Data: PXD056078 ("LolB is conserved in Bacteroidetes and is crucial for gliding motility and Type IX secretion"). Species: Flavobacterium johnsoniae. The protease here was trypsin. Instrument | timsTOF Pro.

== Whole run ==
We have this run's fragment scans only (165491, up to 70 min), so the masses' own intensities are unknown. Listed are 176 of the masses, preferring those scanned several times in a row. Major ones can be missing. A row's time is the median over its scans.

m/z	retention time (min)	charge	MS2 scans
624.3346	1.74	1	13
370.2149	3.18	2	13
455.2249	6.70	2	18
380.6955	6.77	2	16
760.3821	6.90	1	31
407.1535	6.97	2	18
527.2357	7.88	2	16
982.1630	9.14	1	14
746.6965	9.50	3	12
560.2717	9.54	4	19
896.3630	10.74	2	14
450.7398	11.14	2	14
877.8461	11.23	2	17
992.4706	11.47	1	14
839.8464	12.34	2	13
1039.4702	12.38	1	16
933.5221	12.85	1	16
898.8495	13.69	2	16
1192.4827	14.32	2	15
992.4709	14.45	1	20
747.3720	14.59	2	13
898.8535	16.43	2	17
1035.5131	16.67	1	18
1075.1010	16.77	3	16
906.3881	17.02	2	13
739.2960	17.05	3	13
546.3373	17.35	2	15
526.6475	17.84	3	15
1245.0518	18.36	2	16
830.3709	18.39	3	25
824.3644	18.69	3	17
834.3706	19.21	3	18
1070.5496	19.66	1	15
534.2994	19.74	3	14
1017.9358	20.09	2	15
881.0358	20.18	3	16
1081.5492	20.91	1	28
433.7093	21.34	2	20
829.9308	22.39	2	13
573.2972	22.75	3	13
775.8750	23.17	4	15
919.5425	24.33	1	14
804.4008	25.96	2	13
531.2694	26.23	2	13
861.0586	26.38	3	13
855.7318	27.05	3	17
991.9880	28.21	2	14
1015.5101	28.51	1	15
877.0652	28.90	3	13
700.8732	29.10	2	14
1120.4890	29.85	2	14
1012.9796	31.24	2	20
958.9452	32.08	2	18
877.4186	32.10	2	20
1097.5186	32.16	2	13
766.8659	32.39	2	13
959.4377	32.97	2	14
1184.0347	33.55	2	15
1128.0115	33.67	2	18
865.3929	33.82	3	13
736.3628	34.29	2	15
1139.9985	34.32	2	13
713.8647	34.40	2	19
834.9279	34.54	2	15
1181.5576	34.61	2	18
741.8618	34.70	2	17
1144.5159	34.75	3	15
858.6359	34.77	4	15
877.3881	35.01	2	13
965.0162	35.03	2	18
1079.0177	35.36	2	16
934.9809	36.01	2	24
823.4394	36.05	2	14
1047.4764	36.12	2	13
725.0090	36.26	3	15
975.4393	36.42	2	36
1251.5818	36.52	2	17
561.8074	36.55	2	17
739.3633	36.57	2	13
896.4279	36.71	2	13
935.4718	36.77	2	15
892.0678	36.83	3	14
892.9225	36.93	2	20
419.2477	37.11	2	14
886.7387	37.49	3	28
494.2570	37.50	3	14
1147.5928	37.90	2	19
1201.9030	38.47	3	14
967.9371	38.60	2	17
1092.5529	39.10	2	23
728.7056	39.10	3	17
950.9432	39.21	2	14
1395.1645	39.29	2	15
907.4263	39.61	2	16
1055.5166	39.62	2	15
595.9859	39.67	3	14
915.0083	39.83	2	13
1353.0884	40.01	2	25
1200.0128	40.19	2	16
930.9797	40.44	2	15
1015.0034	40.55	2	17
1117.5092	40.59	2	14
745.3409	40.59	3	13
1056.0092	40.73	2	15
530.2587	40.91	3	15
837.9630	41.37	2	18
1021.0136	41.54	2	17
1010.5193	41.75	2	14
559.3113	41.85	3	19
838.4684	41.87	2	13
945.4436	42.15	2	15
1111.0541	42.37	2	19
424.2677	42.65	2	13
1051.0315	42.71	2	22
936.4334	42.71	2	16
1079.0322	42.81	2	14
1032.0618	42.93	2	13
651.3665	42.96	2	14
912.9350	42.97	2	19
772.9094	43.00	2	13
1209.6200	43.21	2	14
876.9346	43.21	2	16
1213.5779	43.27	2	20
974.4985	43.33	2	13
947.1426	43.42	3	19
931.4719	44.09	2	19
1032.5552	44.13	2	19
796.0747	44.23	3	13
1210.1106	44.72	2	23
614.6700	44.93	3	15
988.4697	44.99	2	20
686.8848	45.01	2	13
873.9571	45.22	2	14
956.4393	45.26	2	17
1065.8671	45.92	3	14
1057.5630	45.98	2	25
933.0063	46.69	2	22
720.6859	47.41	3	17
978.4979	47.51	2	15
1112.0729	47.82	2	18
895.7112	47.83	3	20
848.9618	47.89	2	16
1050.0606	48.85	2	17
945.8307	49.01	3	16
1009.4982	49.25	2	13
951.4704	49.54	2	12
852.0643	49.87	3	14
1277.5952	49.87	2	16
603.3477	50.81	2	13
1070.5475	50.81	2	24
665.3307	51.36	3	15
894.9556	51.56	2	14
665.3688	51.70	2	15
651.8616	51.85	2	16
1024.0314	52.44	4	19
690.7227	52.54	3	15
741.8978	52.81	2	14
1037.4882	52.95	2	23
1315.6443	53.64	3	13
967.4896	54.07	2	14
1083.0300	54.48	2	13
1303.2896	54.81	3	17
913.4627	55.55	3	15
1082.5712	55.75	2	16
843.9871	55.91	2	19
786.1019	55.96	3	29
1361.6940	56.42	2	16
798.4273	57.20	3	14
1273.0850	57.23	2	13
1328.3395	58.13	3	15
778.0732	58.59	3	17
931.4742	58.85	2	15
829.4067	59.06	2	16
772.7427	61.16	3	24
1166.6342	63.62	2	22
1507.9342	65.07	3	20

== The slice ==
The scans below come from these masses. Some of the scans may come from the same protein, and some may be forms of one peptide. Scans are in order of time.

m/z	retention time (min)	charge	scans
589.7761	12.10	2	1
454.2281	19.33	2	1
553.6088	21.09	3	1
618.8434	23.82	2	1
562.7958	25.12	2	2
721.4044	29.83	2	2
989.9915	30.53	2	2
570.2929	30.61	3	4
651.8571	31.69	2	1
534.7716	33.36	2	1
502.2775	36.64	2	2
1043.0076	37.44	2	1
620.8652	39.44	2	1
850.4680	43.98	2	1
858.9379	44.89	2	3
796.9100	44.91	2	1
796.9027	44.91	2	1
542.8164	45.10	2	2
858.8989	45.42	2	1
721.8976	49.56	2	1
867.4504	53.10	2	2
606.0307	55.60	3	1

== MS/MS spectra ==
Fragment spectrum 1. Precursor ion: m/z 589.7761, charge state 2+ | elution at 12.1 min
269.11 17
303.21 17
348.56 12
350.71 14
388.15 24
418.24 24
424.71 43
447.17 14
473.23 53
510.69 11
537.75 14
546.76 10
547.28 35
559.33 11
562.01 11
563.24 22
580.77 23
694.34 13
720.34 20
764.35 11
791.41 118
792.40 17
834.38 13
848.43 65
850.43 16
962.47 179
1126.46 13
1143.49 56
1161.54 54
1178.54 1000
Fragment matches:
303.21: y2
418.24: y3
547.28: y4
694.34: y5
791.41: y6
848.43: y7
424.71: y7^2
962.47: y8
388.15: b4
473.23: y8-NH3^2
537.75: y9-NH3^2
580.77: precursor-H2O^2
1178.54: precursor
Likeliest peptide: SENGPFEDRK (confident)
From: S1 motif domain-containing protein (SAMN05444388_101924, A0A1M5HMM2)

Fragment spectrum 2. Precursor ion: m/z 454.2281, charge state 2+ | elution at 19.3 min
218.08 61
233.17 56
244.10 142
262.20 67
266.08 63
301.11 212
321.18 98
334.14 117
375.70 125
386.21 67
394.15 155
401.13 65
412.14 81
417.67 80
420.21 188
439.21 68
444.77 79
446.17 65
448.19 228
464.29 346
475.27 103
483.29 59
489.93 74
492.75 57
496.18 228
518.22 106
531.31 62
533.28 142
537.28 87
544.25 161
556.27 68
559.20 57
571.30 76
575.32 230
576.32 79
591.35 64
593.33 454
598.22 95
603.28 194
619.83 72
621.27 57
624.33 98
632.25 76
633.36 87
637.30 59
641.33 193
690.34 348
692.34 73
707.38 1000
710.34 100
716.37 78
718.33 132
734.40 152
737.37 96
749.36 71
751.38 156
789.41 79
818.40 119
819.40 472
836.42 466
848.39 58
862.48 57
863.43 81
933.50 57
Fragment matches:
464.29: y4
593.33: y5
707.38: y6
836.42: y7
575.32: y5-H2O
690.34: y6-NH3
818.40: y7-H2O
819.40: y7-NH3
301.11: internal-NEG
Likeliest peptide: AENEGFIK (confident)
From: S1 motif domain-containing protein (SAMN05444388_101924, A0A1M5HMM2)

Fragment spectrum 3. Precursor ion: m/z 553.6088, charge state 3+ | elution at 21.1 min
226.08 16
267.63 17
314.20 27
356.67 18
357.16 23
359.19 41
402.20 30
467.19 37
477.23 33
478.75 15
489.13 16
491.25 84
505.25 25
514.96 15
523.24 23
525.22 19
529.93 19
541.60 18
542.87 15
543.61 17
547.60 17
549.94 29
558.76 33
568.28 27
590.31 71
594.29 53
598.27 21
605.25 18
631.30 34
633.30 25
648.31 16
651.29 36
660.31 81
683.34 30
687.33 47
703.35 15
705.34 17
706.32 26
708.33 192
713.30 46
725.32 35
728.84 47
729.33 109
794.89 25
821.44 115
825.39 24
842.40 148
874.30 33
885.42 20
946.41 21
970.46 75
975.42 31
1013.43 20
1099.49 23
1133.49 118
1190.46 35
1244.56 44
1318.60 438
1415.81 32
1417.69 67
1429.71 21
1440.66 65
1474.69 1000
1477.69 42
Fragment matches:
491.25: y4
590.31: y5
705.34: y6
842.40: y7
970.46: y8
631.30: y10^2
1318.60: y11
1417.69: y12
1474.69: y13
529.93: y14^3
359.19: y3-NH3
687.33: y6-H2O
558.76: y9-NH3^2
1244.56: y10-NH3
651.29: y11-NH3^2
728.84: y13-H2O^2
633.30: b12-H2O^2
547.60: precursor-H2O^3
467.19: internal-HDVD
Likeliest peptide: AIGVGQYQHDVDQTK (confident)
From: S1 motif domain-containing protein (SAMN05444388_101924, A0A1M5HMM2)

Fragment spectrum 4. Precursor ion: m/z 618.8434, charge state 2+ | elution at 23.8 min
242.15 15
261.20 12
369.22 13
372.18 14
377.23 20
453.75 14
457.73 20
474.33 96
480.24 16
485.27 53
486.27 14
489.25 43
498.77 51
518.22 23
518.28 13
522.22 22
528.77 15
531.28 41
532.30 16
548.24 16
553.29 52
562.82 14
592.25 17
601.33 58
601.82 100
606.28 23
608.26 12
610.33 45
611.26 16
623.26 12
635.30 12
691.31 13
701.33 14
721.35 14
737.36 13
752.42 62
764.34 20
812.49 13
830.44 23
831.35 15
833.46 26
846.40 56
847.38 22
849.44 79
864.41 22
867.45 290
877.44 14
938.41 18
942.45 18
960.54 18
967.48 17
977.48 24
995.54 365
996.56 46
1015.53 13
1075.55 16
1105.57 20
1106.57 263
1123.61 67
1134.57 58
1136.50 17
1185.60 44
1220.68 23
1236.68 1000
Fragment matches:
474.33: y4
752.42: y6
867.45: y7
995.54: y8
1123.61: y9
242.15: b2
485.27: b4
864.41: b7
977.48: b8
489.25: b8^2
849.44: y7-H2O
1105.57: y9-H2O
1106.57: y9-NH3
553.29: y9-H2O^2
846.40: b7-H2O
847.38: b7-NH3
480.24: b8-H2O^2
610.33: precursor-NH3^2
1236.68: precursor
Likeliest peptide: LQKDYDTLIK (confident)
From: S1 motif domain-containing protein (SAMN05444388_101924, A0A1M5HMM2)

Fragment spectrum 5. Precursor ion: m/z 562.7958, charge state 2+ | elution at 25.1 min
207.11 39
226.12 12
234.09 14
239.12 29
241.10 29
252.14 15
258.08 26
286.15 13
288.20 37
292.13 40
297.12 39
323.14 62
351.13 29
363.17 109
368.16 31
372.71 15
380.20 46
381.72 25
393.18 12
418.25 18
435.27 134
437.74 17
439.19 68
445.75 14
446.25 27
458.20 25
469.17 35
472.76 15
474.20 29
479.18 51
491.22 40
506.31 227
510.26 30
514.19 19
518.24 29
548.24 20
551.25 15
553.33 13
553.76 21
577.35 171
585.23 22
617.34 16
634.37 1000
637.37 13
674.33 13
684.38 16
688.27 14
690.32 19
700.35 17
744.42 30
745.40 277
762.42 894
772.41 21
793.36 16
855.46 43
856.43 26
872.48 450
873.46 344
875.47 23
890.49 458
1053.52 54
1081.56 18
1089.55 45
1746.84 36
Fragment matches:
288.20: y2
435.27: y3
506.31: y4
577.35: y5
634.37: y6
762.42: y7
381.72: y7^2
890.49: y8
445.75: y8^2
363.17: b3
491.22: b4
690.32: b7
418.25: y3-NH3
617.34: y6-NH3
745.40: y7-NH3
873.46: y8-NH3
474.20: b4-NH3
207.11: a2
292.13: internal-YQ
Likeliest peptide: AYQQGAAFIR (confident)
From: S1 motif domain-containing protein (SAMN05444388_101924, A0A1M5HMM2)

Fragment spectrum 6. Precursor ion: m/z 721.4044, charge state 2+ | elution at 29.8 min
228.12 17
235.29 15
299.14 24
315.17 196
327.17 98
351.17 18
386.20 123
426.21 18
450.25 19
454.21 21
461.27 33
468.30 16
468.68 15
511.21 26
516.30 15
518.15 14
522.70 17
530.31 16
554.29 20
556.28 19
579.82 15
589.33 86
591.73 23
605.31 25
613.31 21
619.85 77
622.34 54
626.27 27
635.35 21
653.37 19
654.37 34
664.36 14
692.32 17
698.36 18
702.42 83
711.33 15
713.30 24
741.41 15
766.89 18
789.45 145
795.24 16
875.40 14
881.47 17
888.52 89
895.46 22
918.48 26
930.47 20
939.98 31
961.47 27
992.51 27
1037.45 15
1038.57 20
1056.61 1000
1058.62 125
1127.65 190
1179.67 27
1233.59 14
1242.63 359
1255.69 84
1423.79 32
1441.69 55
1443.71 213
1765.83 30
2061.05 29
Fragment matches:
461.27: y4
589.33: y5
702.42: y6
789.45: y7
888.52: y8
1056.61: y10
1127.65: y11
1255.69: y12
315.17: b3
386.20: b4
554.29: b6
653.37: b7
619.85: y12-NH3^2
635.35: b7-H2O
Likeliest peptide: SVQAPAVSIQNTVK (confident)
From: S1 motif domain-containing protein (SAMN05444388_101924, A0A1M5HMM2)

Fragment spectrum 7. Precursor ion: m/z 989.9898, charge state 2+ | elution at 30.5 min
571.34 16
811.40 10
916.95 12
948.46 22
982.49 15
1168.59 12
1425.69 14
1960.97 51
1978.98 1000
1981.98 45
Fragment matches:
571.34: y5
1168.59: y10
811.40: b8
948.46: b9
916.95: b17^2
1978.98: precursor
Likeliest peptide: NPLDNSAVHPEAYPVVEK (possible)
From: S1 motif domain-containing protein (SAMN05444388_101924, A0A1M5HMM2), if the peptide is right

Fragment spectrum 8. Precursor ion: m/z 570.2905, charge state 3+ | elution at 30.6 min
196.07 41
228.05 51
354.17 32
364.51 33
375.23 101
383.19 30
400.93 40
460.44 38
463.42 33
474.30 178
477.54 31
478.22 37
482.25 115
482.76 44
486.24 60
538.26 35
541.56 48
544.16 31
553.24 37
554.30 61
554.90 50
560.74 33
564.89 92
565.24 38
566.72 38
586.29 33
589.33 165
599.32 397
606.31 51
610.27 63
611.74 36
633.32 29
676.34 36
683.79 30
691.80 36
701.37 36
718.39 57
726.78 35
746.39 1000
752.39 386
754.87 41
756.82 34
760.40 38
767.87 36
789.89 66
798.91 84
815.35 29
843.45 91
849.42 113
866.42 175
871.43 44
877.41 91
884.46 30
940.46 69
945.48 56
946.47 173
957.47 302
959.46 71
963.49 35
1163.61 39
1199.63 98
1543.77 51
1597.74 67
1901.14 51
Fragment matches:
375.23: y3
474.30: y4
589.33: y5
752.39: y6
866.42: y7
963.49: y8
482.25: y8^2
599.32: b5
746.39: b6
843.45: b7
957.47: b8
767.87: b13^2
849.42: y7-NH3
945.48: y8-H2O
946.47: y8-NH3
789.89: y13-NH3^2
940.46: b8-NH3
718.39: a6
Likeliest peptide: IAREEFPNYDVTVR (confident)
From: S1 motif domain-containing protein (SAMN05444388_101924, A0A1M5HMM2)

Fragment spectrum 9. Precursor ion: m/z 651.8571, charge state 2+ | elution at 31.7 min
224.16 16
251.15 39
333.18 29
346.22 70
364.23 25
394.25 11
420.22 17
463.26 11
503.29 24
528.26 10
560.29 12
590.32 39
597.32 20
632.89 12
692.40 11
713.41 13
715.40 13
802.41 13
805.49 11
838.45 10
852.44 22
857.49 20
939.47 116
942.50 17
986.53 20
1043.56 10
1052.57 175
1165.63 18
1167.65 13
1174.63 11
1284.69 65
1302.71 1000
Fragment matches:
333.18: y3
503.29: y5
590.32: y6
852.44: y8
939.47: y9
1052.57: y10
1165.63: y11
251.15: b2
364.23: b3
713.41: b6
346.22: b3-H2O
420.22: b8-H2O^2
1302.71: precursor
463.26: internal-LSYV
Likeliest peptide: HLLSYVSGIGEK (confident)
From: S1 motif domain-containing protein (SAMN05444388_101924, A0A1M5HMM2)

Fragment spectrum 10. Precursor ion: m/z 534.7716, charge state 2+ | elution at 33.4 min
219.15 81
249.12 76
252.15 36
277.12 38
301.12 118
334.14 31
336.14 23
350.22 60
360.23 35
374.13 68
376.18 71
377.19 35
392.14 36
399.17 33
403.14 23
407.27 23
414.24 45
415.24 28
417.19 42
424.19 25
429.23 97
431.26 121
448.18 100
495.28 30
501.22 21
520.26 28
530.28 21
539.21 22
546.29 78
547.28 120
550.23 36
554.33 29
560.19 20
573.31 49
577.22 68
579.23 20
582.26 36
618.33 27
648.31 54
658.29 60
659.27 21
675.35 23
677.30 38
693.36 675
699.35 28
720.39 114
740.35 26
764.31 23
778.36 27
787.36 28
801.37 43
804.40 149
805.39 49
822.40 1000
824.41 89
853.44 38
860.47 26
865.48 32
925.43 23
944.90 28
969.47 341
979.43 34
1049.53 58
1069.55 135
Fragment matches:
360.23: y3
431.26: y4
546.29: y5
693.36: y6
822.40: y7
969.47: y8
414.24: y4-NH3
675.35: y6-H2O
804.40: y7-H2O
219.15: a2
301.12: internal-DAN
334.14: internal-FDA
424.19: internal-FEF
Likeliest peptide: VFEFDANVK (confident)
From: S1 motif domain-containing protein (SAMN05444388_101924, A0A1M5HMM2)

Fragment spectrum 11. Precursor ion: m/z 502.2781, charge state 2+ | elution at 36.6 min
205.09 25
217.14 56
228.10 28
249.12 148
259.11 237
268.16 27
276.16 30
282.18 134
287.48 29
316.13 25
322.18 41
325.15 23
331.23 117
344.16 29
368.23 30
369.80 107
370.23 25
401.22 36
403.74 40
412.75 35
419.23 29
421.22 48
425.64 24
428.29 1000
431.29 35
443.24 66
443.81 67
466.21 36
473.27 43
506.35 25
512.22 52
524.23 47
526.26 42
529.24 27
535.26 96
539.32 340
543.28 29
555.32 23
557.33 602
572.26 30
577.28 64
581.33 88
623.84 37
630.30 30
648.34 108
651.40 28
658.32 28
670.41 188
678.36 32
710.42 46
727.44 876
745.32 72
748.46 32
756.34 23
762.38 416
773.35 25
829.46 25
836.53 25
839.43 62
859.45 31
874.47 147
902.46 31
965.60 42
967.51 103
Fragment matches:
331.23: y3
428.29: y4
557.33: y5
670.41: y6
727.44: y7
539.32: y5-H2O
259.11: b2-H2O
316.13: b3-H2O
839.43: b8-H2O
249.12: a2
282.18: internal-PLA
Likeliest peptide: EFGLEPLAK (confident)
From: S1 motif domain-containing protein (SAMN05444388_101924, A0A1M5HMM2)

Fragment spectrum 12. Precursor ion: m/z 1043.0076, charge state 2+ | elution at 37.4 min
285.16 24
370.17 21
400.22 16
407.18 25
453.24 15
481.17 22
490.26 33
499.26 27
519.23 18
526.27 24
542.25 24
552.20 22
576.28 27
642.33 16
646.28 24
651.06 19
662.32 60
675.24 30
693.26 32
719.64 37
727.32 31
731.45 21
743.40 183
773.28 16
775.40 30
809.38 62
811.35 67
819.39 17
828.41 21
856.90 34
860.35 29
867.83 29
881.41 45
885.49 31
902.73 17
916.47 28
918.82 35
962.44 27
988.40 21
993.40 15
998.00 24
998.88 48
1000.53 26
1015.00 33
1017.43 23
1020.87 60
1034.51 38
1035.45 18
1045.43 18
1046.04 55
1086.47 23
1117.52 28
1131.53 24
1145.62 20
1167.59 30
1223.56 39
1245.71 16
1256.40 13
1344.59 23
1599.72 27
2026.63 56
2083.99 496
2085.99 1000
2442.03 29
Fragment matches:
662.32: y7
775.40: y8
519.23: b5
916.47: y18-H2O^2
Likeliest peptide: SM[Oxidation]VNAYQIDAISIGNGTASR selected as M+1 (unlikely) / SM[Oxidation]VN[Deamidated]AYQIDAISIGNGTASR (unlikely) / SM[Oxidation]VNAYQ[Deamidated]IDAISIGNGTASR (unlikely)
Deamidation and a 13C precursor both add about 1 Da.
From: S1 motif domain-containing protein (SAMN05444388_101924, A0A1M5HMM2), if the peptide is right

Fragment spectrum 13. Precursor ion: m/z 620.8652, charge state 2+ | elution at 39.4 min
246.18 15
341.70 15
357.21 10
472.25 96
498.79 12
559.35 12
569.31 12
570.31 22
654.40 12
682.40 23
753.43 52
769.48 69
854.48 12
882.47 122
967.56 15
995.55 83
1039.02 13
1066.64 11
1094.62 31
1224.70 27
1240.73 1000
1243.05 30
Fragment matches:
246.18: y2
559.35: y5
769.48: y7
472.25: b4
569.31: b5
341.70: b6^2
753.43: b7
882.47: b8
995.55: b9
1094.62: b10
854.48: a8
967.56: a9
1240.73: precursor
Likeliest peptide: RLSDPLAELVK (confident)
From: S1 motif domain-containing protein (SAMN05444388_101924, A0A1M5HMM2)

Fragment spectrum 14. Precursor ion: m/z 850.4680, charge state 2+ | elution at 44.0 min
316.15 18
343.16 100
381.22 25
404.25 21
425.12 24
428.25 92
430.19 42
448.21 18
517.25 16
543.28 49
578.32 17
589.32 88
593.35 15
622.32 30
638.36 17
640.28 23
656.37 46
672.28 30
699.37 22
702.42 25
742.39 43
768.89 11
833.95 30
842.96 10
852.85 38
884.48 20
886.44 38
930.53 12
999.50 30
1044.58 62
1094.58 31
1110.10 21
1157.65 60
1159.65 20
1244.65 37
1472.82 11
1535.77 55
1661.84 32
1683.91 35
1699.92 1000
Fragment matches:
404.25: y3
702.42: y6
930.53: y8
1044.58: y9
1157.65: y10
343.16: b3
543.28: b5
656.37: b6
638.36: b6-H2O
1094.58: b10-NH3
768.89: b14-NH3^2
1699.92: precursor
Likeliest peptide: DLNISLNDLIANKEK (probable)
From: S1 motif domain-containing protein (SAMN05444388_101924, A0A1M5HMM2)

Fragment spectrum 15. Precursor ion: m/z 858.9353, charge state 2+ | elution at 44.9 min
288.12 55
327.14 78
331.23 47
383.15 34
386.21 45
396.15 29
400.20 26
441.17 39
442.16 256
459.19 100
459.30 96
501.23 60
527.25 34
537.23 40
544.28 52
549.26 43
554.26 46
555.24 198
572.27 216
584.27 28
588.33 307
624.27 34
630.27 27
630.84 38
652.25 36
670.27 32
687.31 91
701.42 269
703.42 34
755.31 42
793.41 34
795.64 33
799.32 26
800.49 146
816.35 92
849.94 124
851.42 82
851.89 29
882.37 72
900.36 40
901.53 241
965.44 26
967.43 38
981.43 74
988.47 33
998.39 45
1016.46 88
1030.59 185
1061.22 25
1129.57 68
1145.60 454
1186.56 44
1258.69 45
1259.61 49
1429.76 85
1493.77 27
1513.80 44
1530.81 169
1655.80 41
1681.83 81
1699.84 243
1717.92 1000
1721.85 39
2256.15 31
Fragment matches:
331.23: y3
459.30: y4
588.33: y5
701.42: y6
800.49: y7
901.53: y8
1030.59: y9
1145.60: y10
1258.69: y11
1429.76: y13
1530.81: y14
572.27: b6
687.31: b7
816.35: b8
1016.46: b10
1513.80: y14-NH3
327.14: b4-H2O
441.17: b5-H2O
442.16: b5-NH3
554.26: b6-H2O
555.24: b6-NH3
670.27: b7-NH3
799.32: b8-NH3
900.36: b9-NH3
849.94: precursor-H2O^2
Likeliest peptide: DATGNLDETVIEQIAK (confident)
From: S1 motif domain-containing protein (SAMN05444388_101924, A0A1M5HMM2)

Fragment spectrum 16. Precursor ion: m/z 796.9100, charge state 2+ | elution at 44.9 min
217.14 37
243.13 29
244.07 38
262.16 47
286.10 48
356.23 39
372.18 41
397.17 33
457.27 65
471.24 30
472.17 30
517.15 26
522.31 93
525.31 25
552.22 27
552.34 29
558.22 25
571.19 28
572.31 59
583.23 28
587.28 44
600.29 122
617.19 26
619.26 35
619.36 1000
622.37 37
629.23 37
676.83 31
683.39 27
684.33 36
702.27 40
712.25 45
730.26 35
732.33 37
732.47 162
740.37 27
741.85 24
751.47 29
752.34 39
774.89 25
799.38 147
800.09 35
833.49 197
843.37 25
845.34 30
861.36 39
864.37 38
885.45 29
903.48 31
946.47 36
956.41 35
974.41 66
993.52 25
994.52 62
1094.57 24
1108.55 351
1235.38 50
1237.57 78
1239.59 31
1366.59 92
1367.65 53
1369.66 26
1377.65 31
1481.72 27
Fragment matches:
522.31: y4
619.36: y5
833.49: y7
993.52: y8
1108.55: y9
1237.57: y10
740.37: y12^2
600.29: b5
861.36: b7
843.37: b7-H2O
243.13: internal-LE
372.18: internal-LEE
Likeliest peptide: LLEEDC[Carbamidomethyl]TIPFISR (confident)
From: S1 motif domain-containing protein (SAMN05444388_101924, A0A1M5HMM2)

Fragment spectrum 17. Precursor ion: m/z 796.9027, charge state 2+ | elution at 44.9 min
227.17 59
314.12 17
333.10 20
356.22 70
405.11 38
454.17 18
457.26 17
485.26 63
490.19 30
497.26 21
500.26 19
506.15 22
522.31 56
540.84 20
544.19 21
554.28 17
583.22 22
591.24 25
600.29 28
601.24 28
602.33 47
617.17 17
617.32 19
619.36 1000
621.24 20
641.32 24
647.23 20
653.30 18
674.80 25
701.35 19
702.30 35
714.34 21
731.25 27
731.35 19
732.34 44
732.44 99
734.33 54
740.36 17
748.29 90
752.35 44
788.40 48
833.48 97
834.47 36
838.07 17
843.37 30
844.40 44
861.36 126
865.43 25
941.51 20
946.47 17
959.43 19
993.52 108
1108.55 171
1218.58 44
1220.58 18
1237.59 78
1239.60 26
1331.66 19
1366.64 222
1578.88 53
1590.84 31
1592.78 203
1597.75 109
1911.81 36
The same precursor as scan 16 and at about the same time. Recurring here: scan 16's b7, y4, y5, y7, y8, y9, y10 and y12^2.
Fragment matches:
522.31: y4
619.36: y5
732.44: y6
833.48: y7
993.52: y8
497.26: y8^2
1108.55: y9
1237.59: y10
1366.64: y11
740.36: y12^2
227.17: b2
356.22: b3
485.26: b4
600.29: b5
861.36: b7
1218.58: b10
1331.66: b11
602.33: y5-NH3
1220.58: y10-NH3
674.80: y11-H2O^2
731.35: y12-H2O^2
843.37: b7-H2O
457.26: a4
788.40: precursor-NH3^2
405.11: internal-EDC[Carbamidomethyl]
Likeliest peptide: LLEEDC[Carbamidomethyl]TIPFISR (confident)
From: S1 motif domain-containing protein (SAMN05444388_101924, A0A1M5HMM2)

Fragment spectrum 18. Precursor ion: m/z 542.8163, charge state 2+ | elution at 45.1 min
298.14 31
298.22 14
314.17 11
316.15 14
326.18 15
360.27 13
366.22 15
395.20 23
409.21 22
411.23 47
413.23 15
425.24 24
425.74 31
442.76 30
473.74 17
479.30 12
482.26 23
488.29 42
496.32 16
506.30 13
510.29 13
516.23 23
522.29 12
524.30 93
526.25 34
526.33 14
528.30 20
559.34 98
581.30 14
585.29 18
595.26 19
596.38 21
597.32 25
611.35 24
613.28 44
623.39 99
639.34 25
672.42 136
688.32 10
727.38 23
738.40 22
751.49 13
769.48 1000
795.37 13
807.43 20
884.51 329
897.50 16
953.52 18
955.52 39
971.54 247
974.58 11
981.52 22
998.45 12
Compared with scan 13, this peptide measures about 156.10 Da lighter. The peaks in common include that scan's y5 and y7. Shifted by that mass: that scan's b4 to 316.15 (b3 here), b7 to 597.32 (b6 here).
Fragment matches:
559.34: y5
672.42: y6
769.48: y7
884.51: y8
442.76: y8^2
971.54: y9
316.15: b3
597.32: b6
953.52: y9-H2O
298.14: b3-H2O
395.20: b4-H2O
314.17: internal-LAE
411.23: internal-PLAE
413.23: internal-AELV
524.30: internal-PLAEL
Likeliest peptide: LSDPLAELVK (confident)
From: S1 motif domain-containing protein (SAMN05444388_101924, A0A1M5HMM2)

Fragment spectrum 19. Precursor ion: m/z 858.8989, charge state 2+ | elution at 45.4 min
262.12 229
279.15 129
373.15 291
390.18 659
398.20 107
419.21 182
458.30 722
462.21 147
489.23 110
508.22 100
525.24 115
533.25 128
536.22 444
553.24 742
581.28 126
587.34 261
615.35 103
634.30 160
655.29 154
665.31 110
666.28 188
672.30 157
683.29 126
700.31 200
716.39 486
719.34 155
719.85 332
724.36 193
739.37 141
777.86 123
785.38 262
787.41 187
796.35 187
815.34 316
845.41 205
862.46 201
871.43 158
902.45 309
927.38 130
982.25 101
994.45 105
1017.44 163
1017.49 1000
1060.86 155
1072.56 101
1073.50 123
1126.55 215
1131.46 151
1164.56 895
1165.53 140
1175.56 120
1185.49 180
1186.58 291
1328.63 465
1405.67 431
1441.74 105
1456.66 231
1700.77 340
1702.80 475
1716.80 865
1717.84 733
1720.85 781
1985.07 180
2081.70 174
Fragment matches:
458.30: y4
587.34: y5
716.39: y6
902.45: y7
1017.49: y8
1164.56: y9
262.12: b2
390.18: b3
553.24: b4
700.31: b5
815.34: b6
719.34: y11-H2O^2
373.15: b3-NH3
536.22: b4-NH3
683.29: b5-NH3
1716.80: precursor
Likeliest peptide: FNQYFDWEEPLTK (confident)
From: S1 motif domain-containing protein (SAMN05444388_101924, A0A1M5HMM2)

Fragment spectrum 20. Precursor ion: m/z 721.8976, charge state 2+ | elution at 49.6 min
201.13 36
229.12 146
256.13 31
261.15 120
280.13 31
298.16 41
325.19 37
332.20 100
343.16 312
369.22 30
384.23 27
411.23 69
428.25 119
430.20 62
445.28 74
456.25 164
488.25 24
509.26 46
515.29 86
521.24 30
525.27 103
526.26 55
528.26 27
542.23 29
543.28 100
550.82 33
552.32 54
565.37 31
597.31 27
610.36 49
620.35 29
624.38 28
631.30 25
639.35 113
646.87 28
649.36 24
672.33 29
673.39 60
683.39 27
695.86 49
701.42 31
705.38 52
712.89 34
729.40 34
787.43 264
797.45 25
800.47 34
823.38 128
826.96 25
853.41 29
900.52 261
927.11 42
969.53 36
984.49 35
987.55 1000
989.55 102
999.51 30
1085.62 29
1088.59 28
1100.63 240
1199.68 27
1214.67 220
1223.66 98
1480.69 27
Against scan 14, this peptide measures about 257.14 Da lighter. The peaks in common include that scan's b3 and b5. Shifted by that mass: scan 14's y6 to 445.28 (y4 here), y8 to 673.39 (y6 here), y9 to 787.43 (y7 here), y10 to 900.52 (y8 here).
Fragment matches:
261.15: y2
332.20: y3
445.28: y4
673.39: y6
787.43: y7
900.52: y8
987.55: y9
1100.63: y10
550.82: y10^2
1214.67: y11
229.12: b2
343.16: b3
456.25: b4
543.28: b5
428.25: y4-NH3
969.53: y9-H2O
525.27: b5-H2O
526.26: b5-NH3
639.35: b6-NH3
201.13: a2
712.89: precursor-H2O^2
Likeliest peptide: DLNISLNDLIANK (confident)
From: S1 motif domain-containing protein (SAMN05444388_101924, A0A1M5HMM2)

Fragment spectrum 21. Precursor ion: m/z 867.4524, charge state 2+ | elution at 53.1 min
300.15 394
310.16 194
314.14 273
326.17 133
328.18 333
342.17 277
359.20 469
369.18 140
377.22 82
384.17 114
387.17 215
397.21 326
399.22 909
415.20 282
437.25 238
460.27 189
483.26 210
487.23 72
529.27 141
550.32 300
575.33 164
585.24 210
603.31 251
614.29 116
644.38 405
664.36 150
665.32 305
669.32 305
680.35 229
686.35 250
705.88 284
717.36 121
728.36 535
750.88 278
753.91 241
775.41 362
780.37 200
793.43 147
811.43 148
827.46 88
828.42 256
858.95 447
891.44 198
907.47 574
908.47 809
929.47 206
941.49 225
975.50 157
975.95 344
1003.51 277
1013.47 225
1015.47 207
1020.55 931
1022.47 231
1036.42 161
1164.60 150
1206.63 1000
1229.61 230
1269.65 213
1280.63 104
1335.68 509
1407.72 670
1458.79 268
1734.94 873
Fragment matches:
437.25: y3
793.43: y6
907.47: y7
1020.55: y8
1206.63: y9
1335.68: y10
328.18: b3
399.22: b4
941.49: b8
775.41: y6-H2O
1003.51: y8-NH3
1280.63: b11-NH3
300.15: internal-VAE
387.17: internal-AEW
Likeliest peptide: DIVAEWINENIYVR (confident)
From: S1 motif domain-containing protein (SAMN05444388_101924, A0A1M5HMM2)

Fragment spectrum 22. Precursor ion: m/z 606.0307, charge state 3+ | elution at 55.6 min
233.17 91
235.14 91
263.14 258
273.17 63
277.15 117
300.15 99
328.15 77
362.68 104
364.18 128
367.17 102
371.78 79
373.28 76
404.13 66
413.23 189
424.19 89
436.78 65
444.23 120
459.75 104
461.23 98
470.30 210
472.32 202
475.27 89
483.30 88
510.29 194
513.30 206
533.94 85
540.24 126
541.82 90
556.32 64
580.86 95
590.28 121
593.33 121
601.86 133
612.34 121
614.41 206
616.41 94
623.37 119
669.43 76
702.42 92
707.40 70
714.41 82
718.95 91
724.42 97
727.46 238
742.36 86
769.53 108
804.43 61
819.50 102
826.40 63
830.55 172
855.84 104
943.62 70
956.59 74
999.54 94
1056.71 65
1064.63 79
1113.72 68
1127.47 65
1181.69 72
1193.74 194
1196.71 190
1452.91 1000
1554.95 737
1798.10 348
Fragment matches:
373.28: y3
616.41: y5
830.55: y7
943.62: y8
472.32: y8^2
1056.71: y9
1113.72: y10
1452.91: y13
263.14: b2
364.18: b3
590.28: b5
470.30: y4-H2O
669.43: y12-H2O^2
235.14: a2
Likeliest peptide: YVTPEIGLLTLKDIIK (confident)
From: S1 motif domain-containing protein (SAMN05444388_101924, A0A1M5HMM2)

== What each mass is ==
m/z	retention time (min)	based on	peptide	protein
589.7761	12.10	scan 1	SENGPFEDRK	S1 motif domain-containing protein (A0A1M5HMM2)
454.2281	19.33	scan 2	AENEGFIK	S1 motif domain-containing protein (A0A1M5HMM2)
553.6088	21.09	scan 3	AIGVGQYQHDVDQTK	S1 motif domain-containing protein (A0A1M5HMM2)
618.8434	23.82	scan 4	LQKDYDTLIK	S1 motif domain-containing protein (A0A1M5HMM2)
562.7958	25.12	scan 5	AYQQGAAFIR	S1 motif domain-containing protein (A0A1M5HMM2)
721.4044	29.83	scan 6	SVQAPAVSIQNTVK	S1 motif domain-containing protein (A0A1M5HMM2)
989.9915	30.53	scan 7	NPLDNSAVHPEAYPVVEK (uncertain)	S1 motif domain-containing protein (A0A1M5HMM2), if the peptide is right
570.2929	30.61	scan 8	IAREEFPNYDVTVR	S1 motif domain-containing protein (A0A1M5HMM2)
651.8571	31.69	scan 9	HLLSYVSGIGEK	S1 motif domain-containing protein (A0A1M5HMM2)
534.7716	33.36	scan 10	VFEFDANVK	S1 motif domain-containing protein (A0A1M5HMM2)
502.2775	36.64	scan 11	EFGLEPLAK	S1 motif domain-containing protein (A0A1M5HMM2)
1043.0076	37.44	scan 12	SM[Oxidation]VNAYQIDAISIGNGTASR selected as M+1 (only a guess)	S1 motif domain-containing protein (A0A1M5HMM2), if the peptide is right
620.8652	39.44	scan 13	RLSDPLAELVK	S1 motif domain-containing protein (A0A1M5HMM2)
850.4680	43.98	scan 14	DLNISLNDLIANKEK	S1 motif domain-containing protein (A0A1M5HMM2)
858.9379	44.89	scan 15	DATGNLDETVIEQIAK	S1 motif domain-containing protein (A0A1M5HMM2)
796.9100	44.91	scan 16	LLEEDC[Carbamidomethyl]TIPFISR	S1 motif domain-containing protein (A0A1M5HMM2)
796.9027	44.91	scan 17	LLEEDC[Carbamidomethyl]TIPFISR	S1 motif domain-containing protein (A0A1M5HMM2)
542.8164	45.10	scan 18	LSDPLAELVK	S1 motif domain-containing protein (A0A1M5HMM2)
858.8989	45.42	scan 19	FNQYFDWEEPLTK	S1 motif domain-containing protein (A0A1M5HMM2)
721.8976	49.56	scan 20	DLNISLNDLIANK	S1 motif domain-containing protein (A0A1M5HMM2)
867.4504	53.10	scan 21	DIVAEWINENIYVR	S1 motif domain-containing protein (A0A1M5HMM2)
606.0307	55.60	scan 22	YVTPEIGLLTLKDIIK	S1 motif domain-containing protein (A0A1M5HMM2)

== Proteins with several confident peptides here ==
- Scans 1, 2, 3, 4, 5, 6, 8, 9, 10, 11, 13, 14, 15, 16, 17, 18, 19, 20, 21 and 22: 19 peptides of S1 motif domain-containing protein (SAMN05444388_101924, A0A1M5HMM2). These scans cover residues 10-36, 40-65, 117-125, 159-172, 202-214, 226-233, 414-427, 435-445, 450-464, 490-501, 511-520, 532-541, 568-582, 591-606 and 621-629 of its 707 residues. Scans 7 and 12 may belong here too.